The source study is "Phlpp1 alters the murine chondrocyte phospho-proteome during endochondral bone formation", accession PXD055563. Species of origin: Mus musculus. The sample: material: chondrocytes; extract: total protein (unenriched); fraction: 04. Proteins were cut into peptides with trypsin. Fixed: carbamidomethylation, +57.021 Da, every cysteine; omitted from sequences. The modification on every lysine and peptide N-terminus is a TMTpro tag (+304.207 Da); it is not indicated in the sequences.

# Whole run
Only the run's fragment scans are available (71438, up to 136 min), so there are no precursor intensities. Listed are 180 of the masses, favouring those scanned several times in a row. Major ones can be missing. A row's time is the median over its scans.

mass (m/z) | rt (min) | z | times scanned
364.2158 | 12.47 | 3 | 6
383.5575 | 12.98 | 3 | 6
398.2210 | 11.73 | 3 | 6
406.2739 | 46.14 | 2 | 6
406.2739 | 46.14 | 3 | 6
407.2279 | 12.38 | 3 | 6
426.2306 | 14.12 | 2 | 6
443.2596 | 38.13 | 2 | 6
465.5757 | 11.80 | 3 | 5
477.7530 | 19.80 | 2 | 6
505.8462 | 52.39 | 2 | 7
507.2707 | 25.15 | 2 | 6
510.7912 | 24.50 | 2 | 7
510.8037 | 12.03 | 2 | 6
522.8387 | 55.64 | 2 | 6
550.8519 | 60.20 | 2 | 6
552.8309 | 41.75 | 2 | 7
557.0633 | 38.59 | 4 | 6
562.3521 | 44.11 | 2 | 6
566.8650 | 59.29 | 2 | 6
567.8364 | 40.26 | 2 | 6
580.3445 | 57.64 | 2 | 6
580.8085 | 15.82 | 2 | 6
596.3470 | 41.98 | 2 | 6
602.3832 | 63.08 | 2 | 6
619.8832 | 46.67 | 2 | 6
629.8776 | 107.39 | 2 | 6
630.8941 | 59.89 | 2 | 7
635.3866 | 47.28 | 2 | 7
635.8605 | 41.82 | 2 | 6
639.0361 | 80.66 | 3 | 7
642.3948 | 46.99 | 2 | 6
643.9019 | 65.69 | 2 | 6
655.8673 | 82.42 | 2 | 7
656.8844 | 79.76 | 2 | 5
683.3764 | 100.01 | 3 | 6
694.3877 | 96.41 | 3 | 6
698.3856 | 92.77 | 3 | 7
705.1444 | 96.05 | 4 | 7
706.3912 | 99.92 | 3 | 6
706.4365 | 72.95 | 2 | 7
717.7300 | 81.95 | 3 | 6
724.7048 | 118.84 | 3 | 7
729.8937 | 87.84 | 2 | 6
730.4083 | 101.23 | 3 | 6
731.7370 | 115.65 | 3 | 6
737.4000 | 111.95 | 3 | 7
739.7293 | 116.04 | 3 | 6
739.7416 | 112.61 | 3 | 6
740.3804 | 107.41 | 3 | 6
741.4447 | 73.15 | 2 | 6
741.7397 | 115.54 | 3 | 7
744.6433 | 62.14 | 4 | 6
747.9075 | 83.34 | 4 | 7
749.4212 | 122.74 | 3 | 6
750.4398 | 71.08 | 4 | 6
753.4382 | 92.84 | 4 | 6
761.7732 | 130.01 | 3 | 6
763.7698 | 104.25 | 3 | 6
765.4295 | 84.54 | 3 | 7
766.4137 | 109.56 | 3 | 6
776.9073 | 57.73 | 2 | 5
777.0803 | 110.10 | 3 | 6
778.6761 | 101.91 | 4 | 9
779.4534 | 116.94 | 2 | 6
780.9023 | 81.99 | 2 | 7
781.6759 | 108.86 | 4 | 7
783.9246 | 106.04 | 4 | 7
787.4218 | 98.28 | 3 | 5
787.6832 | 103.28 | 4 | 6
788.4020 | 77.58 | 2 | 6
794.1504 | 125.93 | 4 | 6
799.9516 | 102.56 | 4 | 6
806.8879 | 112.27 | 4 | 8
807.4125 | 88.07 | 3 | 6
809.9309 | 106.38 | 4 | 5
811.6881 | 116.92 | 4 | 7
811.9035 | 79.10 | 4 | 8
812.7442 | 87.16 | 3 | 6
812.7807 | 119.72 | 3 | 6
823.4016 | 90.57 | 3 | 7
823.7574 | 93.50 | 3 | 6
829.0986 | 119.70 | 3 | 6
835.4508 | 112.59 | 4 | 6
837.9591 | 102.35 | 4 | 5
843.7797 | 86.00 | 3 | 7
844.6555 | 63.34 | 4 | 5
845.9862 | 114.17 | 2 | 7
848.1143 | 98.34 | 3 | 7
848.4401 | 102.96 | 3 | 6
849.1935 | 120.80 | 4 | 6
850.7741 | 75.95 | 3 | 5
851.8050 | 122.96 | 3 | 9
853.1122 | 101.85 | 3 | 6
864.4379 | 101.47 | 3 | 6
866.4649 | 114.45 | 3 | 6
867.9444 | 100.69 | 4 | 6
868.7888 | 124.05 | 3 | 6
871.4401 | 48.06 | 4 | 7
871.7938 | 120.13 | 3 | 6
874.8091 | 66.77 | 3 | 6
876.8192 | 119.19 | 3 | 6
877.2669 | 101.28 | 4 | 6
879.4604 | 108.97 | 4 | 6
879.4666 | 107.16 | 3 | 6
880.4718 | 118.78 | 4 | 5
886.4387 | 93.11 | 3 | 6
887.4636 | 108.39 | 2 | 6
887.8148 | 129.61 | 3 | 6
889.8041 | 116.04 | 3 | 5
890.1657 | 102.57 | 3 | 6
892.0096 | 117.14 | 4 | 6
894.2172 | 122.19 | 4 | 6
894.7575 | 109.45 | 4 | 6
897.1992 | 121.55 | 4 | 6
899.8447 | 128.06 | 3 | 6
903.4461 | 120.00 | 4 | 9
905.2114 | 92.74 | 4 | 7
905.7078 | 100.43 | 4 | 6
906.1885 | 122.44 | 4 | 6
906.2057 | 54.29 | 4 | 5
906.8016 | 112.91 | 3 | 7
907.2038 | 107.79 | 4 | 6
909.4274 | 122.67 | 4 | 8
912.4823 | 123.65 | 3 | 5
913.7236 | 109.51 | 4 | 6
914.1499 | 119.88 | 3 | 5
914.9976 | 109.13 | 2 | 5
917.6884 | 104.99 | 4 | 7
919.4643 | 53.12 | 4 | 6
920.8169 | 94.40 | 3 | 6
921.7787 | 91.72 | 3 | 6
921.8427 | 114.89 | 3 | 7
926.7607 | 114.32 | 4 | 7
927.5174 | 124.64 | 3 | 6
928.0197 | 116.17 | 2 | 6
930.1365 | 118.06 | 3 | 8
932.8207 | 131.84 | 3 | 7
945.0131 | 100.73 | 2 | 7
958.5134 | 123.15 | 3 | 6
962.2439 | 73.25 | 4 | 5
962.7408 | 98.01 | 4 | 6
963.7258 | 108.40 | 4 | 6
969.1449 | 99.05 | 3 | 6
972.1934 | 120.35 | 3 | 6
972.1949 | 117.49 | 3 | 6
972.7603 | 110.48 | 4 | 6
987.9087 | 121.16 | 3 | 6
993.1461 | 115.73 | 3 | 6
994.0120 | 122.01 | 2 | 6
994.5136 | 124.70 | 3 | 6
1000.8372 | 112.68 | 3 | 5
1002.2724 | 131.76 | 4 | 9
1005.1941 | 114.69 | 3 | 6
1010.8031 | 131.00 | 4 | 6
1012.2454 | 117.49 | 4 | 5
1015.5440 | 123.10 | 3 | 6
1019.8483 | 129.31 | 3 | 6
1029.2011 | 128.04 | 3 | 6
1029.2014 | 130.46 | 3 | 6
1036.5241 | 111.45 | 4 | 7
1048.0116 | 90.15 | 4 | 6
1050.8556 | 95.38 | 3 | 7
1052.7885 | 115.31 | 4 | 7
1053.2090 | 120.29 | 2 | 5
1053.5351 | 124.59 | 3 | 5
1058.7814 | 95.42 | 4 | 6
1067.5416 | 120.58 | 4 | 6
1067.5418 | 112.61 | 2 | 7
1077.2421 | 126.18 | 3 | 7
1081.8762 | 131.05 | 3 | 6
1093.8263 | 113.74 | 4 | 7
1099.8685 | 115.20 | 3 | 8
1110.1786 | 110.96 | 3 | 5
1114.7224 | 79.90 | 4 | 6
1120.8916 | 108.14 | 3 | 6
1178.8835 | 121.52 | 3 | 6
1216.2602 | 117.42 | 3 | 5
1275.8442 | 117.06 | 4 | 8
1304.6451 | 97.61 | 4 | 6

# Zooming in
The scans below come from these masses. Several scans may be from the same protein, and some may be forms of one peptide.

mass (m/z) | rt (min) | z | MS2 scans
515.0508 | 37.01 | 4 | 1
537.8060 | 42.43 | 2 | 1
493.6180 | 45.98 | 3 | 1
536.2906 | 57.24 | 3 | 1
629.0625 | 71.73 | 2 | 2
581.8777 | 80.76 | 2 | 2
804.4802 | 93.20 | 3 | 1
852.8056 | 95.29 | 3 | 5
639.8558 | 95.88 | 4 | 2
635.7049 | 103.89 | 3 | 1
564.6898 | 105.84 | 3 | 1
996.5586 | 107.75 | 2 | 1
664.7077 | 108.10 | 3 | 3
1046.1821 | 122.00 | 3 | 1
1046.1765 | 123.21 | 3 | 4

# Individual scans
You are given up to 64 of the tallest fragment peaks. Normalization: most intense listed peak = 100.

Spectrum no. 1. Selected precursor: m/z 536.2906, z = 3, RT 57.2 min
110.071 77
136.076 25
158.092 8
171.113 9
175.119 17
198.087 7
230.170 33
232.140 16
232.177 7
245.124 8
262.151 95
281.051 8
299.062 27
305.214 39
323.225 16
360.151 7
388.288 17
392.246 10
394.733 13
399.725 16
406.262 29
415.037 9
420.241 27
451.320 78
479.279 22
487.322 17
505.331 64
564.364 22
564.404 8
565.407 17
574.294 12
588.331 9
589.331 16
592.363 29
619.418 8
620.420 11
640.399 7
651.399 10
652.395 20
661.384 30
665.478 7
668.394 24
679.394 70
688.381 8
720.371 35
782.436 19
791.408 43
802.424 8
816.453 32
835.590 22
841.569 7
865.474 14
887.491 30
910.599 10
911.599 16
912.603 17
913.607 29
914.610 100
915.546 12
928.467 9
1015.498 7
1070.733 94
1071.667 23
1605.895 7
Best hit: SSLSHAMVIDSR, very high
From: Sorting and assembly machinery component 50 homolog (Samm50, Q8BGH2)
Peak identities: 175.12 [y1]; 262.15 [y2]; 589.33 [y5]; 720.37 [y6]; 791.41 [y7]; 928.47 [y8]; 1015.50 [y9]; 392.25 [b1]; 479.28 [b2]; 592.36 [b3]; 679.39 [b4]; 816.45 [b5]; 887.49 [b6]; 158.09 [y1-NH3]; 245.12 [y2-NH3]; 360.15 [y3-NH3]; 661.38 [b4-H2O]; 399.73 [b5-H2O++]; 564.36 [a3]; 651.40 [a4]; 110.07 [H immonium]; 305.21 [whole tag]

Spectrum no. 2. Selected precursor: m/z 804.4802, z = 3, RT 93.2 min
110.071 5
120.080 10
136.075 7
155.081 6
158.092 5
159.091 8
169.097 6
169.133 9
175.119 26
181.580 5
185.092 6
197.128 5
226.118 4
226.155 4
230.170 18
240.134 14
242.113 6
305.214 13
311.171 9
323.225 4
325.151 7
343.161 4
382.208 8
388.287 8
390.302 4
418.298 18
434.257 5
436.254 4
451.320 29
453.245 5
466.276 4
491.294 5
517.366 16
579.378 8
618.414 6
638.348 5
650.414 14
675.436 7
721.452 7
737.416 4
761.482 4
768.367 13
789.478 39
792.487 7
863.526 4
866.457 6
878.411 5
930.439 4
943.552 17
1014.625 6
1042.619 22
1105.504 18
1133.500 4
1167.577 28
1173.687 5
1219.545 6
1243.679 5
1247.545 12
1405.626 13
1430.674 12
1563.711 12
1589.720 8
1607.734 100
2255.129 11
Best hit: unknown

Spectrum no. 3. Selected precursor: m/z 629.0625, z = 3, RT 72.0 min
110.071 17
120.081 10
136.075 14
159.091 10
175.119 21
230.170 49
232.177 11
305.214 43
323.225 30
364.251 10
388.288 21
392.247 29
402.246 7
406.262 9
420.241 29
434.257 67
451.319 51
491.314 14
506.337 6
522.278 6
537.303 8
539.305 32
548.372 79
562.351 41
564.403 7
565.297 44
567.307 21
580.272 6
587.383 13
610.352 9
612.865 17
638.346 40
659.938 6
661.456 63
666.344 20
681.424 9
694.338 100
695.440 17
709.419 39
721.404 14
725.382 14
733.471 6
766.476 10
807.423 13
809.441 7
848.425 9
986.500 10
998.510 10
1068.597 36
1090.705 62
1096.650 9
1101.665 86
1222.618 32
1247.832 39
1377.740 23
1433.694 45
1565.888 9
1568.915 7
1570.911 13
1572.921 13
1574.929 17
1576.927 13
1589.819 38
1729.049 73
Best hit: DFAPGKPLK, very high
From: Aconitate hydratase, mitochondrial (Aco2, Q99KI0)
Peak identities: 451.32 [y1]; 564.40 [y2]; 661.46 [y3]; 1247.83 [y6]; 659.94 [y7++]; 733.47 [y8++]; 420.24 [b1]; 567.31 [b2]; 638.35 [b3]; 612.87 [b6++]; 709.42 [b8-NH3++]; 392.25 [a1]; 610.35 [a3]; 587.38 [int(PGK)]; 120.08 [F immonium]; 305.21 [whole tag]

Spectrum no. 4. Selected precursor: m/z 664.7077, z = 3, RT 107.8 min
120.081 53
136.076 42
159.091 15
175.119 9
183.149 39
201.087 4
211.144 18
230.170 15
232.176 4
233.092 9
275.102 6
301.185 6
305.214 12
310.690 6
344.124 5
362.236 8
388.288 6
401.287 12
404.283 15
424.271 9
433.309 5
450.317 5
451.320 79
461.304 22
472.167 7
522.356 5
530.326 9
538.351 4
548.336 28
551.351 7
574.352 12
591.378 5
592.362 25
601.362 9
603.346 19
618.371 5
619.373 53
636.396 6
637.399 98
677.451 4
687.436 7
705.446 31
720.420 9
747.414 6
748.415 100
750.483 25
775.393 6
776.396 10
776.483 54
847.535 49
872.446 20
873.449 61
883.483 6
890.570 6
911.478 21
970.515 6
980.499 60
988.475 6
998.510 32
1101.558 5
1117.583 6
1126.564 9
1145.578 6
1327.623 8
Best hit: GVSAEYSFPLWK, very high
From: Sorting and assembly machinery component 50 homolog (Samm50, Q8BGH2)
Peak identities: 451.32 [y1]; 637.40 [y2]; 750.48 [y3]; 847.54 [y4]; 424.27 [y4++]; 362.24 [b1]; 461.30 [b2]; 548.34 [b3]; 619.37 [b4]; 748.42 [b5]; 911.48 [b6]; 998.51 [b7]; 1145.58 [b8]; 310.69 [y2-NH3++]; 530.33 [b3-H2O]; 601.36 [b4-H2O]; 980.50 [b7-H2O]; 433.31 [a2]; 591.38 [a4]; 720.42 [a5]; 883.48 [a6]; 970.52 [a7]; 1117.58 [a8]; 183.15 [int(PL-CO)]; 201.09 [int(AE)]; 211.14 [int(PL)]; 120.08 [F immonium]; 136.08 [Y immonium]; 159.09 [W immonium]; 305.21 [whole tag]

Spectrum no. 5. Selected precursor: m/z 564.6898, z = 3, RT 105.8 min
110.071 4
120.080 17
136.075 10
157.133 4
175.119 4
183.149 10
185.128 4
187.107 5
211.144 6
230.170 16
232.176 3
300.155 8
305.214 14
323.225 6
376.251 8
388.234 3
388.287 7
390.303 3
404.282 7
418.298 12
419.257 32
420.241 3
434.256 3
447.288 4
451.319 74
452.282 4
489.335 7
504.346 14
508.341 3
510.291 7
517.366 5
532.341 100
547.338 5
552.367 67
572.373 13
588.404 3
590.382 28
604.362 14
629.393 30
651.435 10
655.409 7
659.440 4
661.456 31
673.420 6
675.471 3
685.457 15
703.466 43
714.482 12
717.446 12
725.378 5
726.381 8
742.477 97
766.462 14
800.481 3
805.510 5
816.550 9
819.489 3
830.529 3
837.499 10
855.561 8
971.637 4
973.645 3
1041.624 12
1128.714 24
Best hit: VQPLLISADK, very high
From: PHD finger protein 21B (Phf21b, Q8C966)
Peak identities: 451.32 [y1]; 837.50 [y5]; 419.26 [y5++]; 404.28 [b1]; 532.34 [b2]; 629.39 [b3]; 742.48 [b4]; 855.56 [b5]; 819.49 [y5-H2O]; 504.35 [a2]; 714.48 [a4]; 183.15 [int(PL-CO)]; 211.14 [int(PL)]; 305.21 [whole tag]
Apparently also in the isolation window: ALTLIAGSPLK, charge 3, m/z 564.70; its peaks: 489.34 [b2]; 590.38 [b3]; 661.46 [y3]; 703.47 [b4]; 805.51 [y5]; 816.55 [b5]

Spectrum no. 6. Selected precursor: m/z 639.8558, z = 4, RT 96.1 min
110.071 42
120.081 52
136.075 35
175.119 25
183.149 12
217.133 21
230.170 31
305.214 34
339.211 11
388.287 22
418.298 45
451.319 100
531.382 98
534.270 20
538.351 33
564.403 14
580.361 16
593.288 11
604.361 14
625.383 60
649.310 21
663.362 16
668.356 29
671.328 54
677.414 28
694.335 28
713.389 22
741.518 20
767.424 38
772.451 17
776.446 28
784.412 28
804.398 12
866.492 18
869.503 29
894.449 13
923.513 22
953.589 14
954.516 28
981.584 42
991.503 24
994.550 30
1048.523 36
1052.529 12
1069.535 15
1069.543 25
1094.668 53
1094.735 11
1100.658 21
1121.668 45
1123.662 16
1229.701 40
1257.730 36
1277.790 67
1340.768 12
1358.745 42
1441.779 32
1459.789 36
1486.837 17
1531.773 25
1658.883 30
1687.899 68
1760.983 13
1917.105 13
Best hit: KESFEETLDPFSSK, very high
From: Coagulation factor XIII A chain (F13a1, Q8BH61)
Peak identities: 451.32 [y1]; 538.35 [y2]; 625.38 [y3]; 772.45 [y4]; 869.50 [y5]; 953.59 [b3]; 1100.66 [b4]; 1229.70 [b5]; 1358.75 [b6]; 1459.79 [b7]; 1687.90 [b9]; 1441.78 [b7-H2O]; 120.08 [F immonium]; 305.21 [whole tag]
Apparently also in the isolation window: SFEVVFNDPEK, charge 3, m/z 640.35; its peaks: 580.36 [y2]; 668.36 [b3]; 677.41 [y3]; 767.42 [b4]; 866.49 [b5]

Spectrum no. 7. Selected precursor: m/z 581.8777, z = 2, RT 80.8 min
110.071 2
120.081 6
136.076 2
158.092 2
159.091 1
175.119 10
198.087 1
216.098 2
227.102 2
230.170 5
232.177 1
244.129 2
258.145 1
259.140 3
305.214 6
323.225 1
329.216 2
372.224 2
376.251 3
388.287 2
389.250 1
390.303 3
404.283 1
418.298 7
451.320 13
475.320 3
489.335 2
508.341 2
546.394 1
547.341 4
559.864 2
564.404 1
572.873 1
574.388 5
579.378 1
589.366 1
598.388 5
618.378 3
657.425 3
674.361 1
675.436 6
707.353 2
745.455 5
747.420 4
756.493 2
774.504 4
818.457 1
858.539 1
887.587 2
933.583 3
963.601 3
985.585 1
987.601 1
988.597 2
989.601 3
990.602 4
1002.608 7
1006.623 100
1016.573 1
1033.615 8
Best hit: LGVTVLTR, very high
From: Carbonyl reductase [NADPH] 3 (Cbr3, Q8K354)
Peak identities: 175.12 [y1]; 389.25 [y3]; 589.37 [y5]; 745.46 [y7]; 418.30 [b1]; 475.32 [b2]; 574.39 [b3]; 675.44 [b4]; 774.50 [b5]; 887.59 [b6]; 158.09 [y1-NH3]; 259.14 [y2-NH3]; 372.22 [y3-NH3]; 657.43 [b4-H2O]; 756.49 [b5-H2O]; 390.30 [a1]; 546.39 [a3]; 572.87 [parent-H2O++]; 258.15 [int(GVT)]; 305.21 [whole tag]

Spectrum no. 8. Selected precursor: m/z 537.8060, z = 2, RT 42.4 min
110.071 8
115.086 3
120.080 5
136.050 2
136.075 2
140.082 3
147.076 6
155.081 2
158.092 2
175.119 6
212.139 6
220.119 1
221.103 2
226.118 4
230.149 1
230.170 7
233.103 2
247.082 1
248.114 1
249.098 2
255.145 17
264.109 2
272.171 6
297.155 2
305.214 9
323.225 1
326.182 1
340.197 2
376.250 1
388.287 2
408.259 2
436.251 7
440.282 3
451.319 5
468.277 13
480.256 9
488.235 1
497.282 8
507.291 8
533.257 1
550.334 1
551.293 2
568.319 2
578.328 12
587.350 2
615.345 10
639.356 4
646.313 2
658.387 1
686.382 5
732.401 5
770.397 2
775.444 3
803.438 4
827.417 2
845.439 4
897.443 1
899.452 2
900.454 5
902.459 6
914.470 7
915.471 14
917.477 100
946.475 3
Best hit: MAAPGAPR, very high
From: Phosphoethanolamine/phosphocholine phosphatase (Phospho1, Q8R2H9)
Peak identities: 175.12 [y1]; 272.17 [y2]; 497.28 [y5]; 568.32 [y6]; 639.36 [y7]; 436.25 [b1]; 507.29 [b2]; 578.33 [b3]; 732.40 [b5]; 803.44 [b6]; 158.09 [y1-NH3]; 255.15 [y2-NH3]; 326.18 [y3-NH3]; 480.26 [y5-NH3]; 551.29 [y6-NH3]; 408.26 [a1]; 550.33 [a3]; 775.44 [a6]; 226.12 [int(APG)]; 297.16 [int(AAPG)]; 305.21 [whole tag]

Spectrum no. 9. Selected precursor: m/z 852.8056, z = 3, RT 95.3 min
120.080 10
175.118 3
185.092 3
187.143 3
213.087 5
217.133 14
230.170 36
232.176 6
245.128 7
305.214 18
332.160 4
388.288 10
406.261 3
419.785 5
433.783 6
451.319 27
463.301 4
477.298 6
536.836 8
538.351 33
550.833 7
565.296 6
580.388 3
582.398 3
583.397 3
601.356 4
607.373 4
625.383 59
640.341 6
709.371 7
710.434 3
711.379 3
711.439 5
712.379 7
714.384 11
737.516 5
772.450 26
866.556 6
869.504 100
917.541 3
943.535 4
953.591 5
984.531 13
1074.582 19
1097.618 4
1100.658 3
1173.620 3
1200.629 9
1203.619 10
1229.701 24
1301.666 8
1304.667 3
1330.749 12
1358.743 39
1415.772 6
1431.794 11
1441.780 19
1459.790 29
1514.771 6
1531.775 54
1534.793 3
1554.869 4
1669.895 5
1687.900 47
The same neutral mass as scan 6, in a different charge state. Shared peaks include that scan's b6, b7, b9, y1, y2, y3, y4 and y5.
Best hit: KESFEETLDPFSSK, very high
From: Coagulation factor XIII A chain (F13a1, Q8BH61)
Peak identities: 451.32 [y1]; 538.35 [y2]; 625.38 [y3]; 772.45 [y4]; 869.50 [y5]; 984.53 [y6]; 1097.62 [y7]; 737.52 [b1]; 866.56 [b2]; 433.78 [b2++]; 953.59 [b3]; 477.30 [b3++]; 1100.66 [b4]; 550.83 [b4++]; 1229.70 [b5]; 1358.74 [b6]; 1459.79 [b7]; 1687.90 [b9]; 607.37 [y3-H2O]; 1441.78 [b7-H2O]; 1554.87 [b8-H2O]; 1669.90 [b9-H2O]; 1330.75 [a6]; 1431.79 [a7]; 185.09 [int(DP-CO)]; 213.09 [int(DP)]; 217.13 [int(PF-CO)]; 245.13 [int(PF)]; 332.16 [int(PFS)]; 120.08 [F immonium]; 305.21 [whole tag]

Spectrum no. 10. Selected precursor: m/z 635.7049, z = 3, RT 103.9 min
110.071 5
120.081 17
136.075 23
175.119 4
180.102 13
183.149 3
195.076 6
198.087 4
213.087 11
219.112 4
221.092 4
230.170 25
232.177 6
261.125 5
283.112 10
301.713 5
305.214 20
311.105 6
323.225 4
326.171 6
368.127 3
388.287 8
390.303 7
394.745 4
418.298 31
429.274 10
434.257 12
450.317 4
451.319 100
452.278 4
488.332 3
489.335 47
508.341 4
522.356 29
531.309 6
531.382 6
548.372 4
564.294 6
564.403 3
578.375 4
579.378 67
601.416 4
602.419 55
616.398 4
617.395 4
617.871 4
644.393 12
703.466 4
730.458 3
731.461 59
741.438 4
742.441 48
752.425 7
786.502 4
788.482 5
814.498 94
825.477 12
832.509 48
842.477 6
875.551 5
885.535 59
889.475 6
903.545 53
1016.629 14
Best hit: LALETALM[Oxidation]YGAK, very high
From: Coagulation factor XIII A chain (F13a1, Q8BH61)
Peak identities: 451.32 [y1]; 522.36 [y2]; 579.38 [y3]; 742.44 [y4]; 889.48 [y5]; 418.30 [b1]; 489.34 [b2]; 602.42 [b3]; 731.46 [b4]; 832.51 [b5]; 903.55 [b6]; 1016.63 [b7]; 825.48 [y5-CH4SO]; 814.50 [b5-H2O]; 885.54 [b6-H2O]; 390.30 [a1]; 703.47 [a4]; 875.55 [a6]; 221.09 [int(YG)]; 261.13 [int(LM[Oxidation])]; 283.11 [int(M[Oxidation]Y-CO)]; 311.11 [int(M[Oxidation]Y)]; 368.13 [int(M[Oxidation]YG)]; 136.08 [Y immonium]; 305.21 [whole tag]

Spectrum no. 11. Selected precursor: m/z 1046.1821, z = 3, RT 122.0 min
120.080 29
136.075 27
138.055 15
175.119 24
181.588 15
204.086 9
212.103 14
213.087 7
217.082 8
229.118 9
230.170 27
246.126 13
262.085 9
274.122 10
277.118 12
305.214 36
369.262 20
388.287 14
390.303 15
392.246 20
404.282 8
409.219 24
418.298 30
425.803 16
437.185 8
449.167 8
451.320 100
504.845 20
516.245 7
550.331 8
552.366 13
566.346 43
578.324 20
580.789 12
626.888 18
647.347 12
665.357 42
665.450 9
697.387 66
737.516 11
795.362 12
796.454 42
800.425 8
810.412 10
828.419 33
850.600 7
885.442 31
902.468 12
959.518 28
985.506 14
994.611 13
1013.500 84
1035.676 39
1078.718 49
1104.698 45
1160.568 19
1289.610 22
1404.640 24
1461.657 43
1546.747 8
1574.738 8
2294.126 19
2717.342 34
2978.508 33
Best hit: SWSYGQFEDGILDTCLYVMDK with an M+1 precursor, very high
From: Coagulation factor XIII A chain (F13a1, Q8BH61)
Peak identities: 451.32 [y1]; 566.35 [y2]; 697.39 [y3]; 796.45 [y4]; 959.52 [y5]; 392.25 [b1]; 578.32 [b2]; 665.36 [b3]; 828.42 [b4]; 885.44 [b5]; 1013.50 [b6]; 1160.57 [b7]; 1289.61 [b8]; 1404.64 [b9]; 1461.66 [b10]; 1574.74 [b11]; 647.35 [b3-H2O]; 810.41 [b4-H2O]; 550.33 [a2]; 800.43 [a4]; 985.51 [a6]; 1546.75 [a11]; 217.08 [int(DT)]; 229.12 [int(LD)]; 246.13 [int(CL-CO)]; 262.09 [int(TC)]; 274.12 [int(CL)]; 277.12 [int(FE)]; 437.19 [int(CLY)]; 449.17 [int(FEDG)]; 120.08 [F immonium]; 136.08 [Y immonium]; 305.21 [whole tag]

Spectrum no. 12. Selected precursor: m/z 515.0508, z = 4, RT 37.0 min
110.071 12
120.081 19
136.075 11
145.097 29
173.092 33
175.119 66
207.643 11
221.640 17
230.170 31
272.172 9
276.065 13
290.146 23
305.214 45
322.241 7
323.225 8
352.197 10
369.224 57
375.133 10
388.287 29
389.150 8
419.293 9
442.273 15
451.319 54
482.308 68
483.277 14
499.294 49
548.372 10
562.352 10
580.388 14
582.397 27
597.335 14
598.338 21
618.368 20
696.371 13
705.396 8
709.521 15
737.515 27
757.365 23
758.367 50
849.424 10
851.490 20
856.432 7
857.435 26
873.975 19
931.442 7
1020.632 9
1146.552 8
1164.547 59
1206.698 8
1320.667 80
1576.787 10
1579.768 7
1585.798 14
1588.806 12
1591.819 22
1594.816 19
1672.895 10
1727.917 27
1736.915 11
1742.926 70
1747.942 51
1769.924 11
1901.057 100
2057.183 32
Best hit: KPGEADKEDR, very high
From: Intraflagellar transport protein 140 homolog (Ift140, E9PY46)
Peak identities: 175.12 [y1]; 290.15 [y2]; 851.49 [y4]; 1320.67 [y9]; 737.52 [b1]; 1020.63 [b4]; 1206.70 [b6]; 709.52 [a1]; 2057.18 [parent]; 305.21 [whole tag]

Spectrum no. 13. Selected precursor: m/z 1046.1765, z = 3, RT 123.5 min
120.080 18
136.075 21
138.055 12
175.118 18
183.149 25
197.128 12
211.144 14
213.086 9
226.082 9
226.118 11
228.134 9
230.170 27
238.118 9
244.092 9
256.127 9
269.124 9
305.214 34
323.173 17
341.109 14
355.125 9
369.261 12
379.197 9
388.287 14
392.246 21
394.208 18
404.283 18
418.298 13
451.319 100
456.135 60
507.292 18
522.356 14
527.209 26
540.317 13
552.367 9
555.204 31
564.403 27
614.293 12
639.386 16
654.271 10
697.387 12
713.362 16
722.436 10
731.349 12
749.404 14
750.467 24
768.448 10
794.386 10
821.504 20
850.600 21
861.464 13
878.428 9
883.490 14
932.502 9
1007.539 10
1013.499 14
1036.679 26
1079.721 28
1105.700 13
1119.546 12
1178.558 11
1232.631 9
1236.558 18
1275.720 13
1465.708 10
Best hit: SWSYGQFEDGILDTCLYVMDK with an M+1 precursor, low or SWSYGQ[Deamidated]FEDGILDTCLYVMDK, very low
From: Coagulation factor XIII A chain (F13a1, Q8BH61), if the peptide is right
Peak identities for the first candidate: 451.32 [y1]; 697.39 [y3]; 1232.63 [y7]; 392.25 [b1]; 1013.50 [b6]; 120.08 [F immonium]; 136.08 [Y immonium]; 305.21 [whole tag]

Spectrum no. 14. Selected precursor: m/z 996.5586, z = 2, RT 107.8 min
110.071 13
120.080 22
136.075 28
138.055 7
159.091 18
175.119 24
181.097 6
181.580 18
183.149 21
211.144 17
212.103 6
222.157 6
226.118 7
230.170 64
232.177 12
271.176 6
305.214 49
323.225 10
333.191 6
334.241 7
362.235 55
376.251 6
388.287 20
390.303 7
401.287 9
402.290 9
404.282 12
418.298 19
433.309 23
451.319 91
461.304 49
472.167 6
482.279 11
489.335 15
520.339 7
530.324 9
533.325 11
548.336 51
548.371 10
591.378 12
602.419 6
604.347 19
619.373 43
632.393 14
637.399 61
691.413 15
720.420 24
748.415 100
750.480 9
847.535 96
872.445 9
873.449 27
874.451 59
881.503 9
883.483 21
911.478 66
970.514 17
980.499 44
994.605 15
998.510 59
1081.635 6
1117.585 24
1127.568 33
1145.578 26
The same neutral mass as scan 4, at another charge and at about the same time. Recurring here: that scan's b5, b6, b7, b8, y1, y2, y3 and y4.
Best hit: GVSAEYSFPLWK, very high
From: Sorting and assembly machinery component 50 homolog (Samm50, Q8BGH2)
Peak identities: 451.32 [y1]; 637.40 [y2]; 750.48 [y3]; 847.54 [y4]; 994.61 [y5]; 1081.64 [y6]; 362.24 [b1]; 461.30 [b2]; 548.34 [b3]; 619.37 [b4]; 748.42 [b5]; 911.48 [b6]; 998.51 [b7]; 1145.58 [b8]; 530.32 [b3-H2O]; 980.50 [b7-H2O]; 1127.57 [b8-H2O]; 334.24 [a1]; 433.31 [a2]; 520.34 [a3]; 591.38 [a4]; 720.42 [a5]; 883.48 [a6]; 970.51 [a7]; 1117.59 [a8]; 183.15 [int(PL-CO)]; 211.14 [int(PL)]; 120.08 [F immonium]; 136.08 [Y immonium]; 159.09 [W immonium]; 305.21 [whole tag]

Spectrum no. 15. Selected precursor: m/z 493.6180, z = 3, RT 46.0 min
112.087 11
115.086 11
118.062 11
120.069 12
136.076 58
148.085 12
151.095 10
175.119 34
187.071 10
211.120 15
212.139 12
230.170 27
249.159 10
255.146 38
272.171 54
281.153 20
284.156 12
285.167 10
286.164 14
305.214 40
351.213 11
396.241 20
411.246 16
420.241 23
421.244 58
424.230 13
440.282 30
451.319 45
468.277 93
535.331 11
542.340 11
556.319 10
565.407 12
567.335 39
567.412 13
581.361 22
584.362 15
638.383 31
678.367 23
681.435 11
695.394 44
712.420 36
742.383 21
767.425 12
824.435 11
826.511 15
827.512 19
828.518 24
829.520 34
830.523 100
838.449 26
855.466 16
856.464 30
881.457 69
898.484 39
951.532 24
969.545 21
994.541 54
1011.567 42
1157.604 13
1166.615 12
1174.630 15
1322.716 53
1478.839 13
Best hit: YLGEQGVRPR, very high
From: Phosphoethanolamine/phosphocholine phosphatase (Phospho1, Q8R2H9)
Peak identities: 175.12 [y1]; 272.17 [y2]; 584.36 [y5]; 712.42 [y6]; 898.48 [y8]; 1011.57 [y9]; 468.28 [b1]; 581.36 [b2]; 638.38 [b3]; 767.43 [b4]; 255.15 [y2-NH3]; 411.25 [y3-NH3]; 567.34 [y5-NH3]; 695.39 [y6-NH3]; 824.44 [y7-NH3]; 881.46 [y8-NH3]; 994.54 [y9-NH3]; 440.28 [a1]; 1478.84 [parent]; 187.07 [int(GE)]; 112.09 [R-NH3 immonium]; 136.08 [Y immonium]; 305.21 [whole tag]

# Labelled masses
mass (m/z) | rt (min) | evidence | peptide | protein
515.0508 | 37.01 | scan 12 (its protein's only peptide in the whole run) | KPGEADKEDR | Ift140 (rests on one peptide)
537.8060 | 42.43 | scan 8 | MAAPGAPR | Phospho1
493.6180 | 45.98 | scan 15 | YLGEQGVRPR | Phospho1
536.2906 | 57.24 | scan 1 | SSLSHAMVIDSR | Samm50
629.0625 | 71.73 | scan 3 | DFAPGKPLK | Aco2
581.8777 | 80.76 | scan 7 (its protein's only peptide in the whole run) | LGVTVLTR | Cbr3 (rests on one peptide)
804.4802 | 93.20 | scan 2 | unknown | -
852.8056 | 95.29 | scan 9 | KESFEETLDPFSSK | F13a1
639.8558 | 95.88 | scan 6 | KESFEETLDPFSSK | F13a1
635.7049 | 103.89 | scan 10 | LALETALM[Oxidation]YGAK | F13a1
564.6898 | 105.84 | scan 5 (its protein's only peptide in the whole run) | VQPLLISADK | Phf21b (rests on one peptide)
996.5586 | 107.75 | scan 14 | GVSAEYSFPLWK | Samm50
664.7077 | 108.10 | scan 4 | GVSAEYSFPLWK | Samm50
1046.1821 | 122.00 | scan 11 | SWSYGQFEDGILDTCLYVMDK with an M+1 precursor | F13a1
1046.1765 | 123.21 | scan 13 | SWSYGQFEDGILDTCLYVMDK with an M+1 precursor (uncertain) | F13a1, if the peptide is right

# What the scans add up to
- Scans 1, 4 and 14: 2 peptides of Sorting and assembly machinery component 50 homolog (Samm50, Q8BGH2). These scans cover residues 210-221 and 256-267 of its 469 residues.
- Scans 6, 9, 10 and 11: 3 peptides of Coagulation factor XIII A chain (F13a1, Q8BH61). These scans cover residues 225-245, 493-504 and 571-584 of its 732 residues. Scan 13 may belong here too.
- Scans 8 and 15: 2 peptides of Phosphoethanolamine/phosphocholine phosphatase (Phospho1, Q8R2H9). These scans cover residues 19-26 and 78-87 of its 267 residues.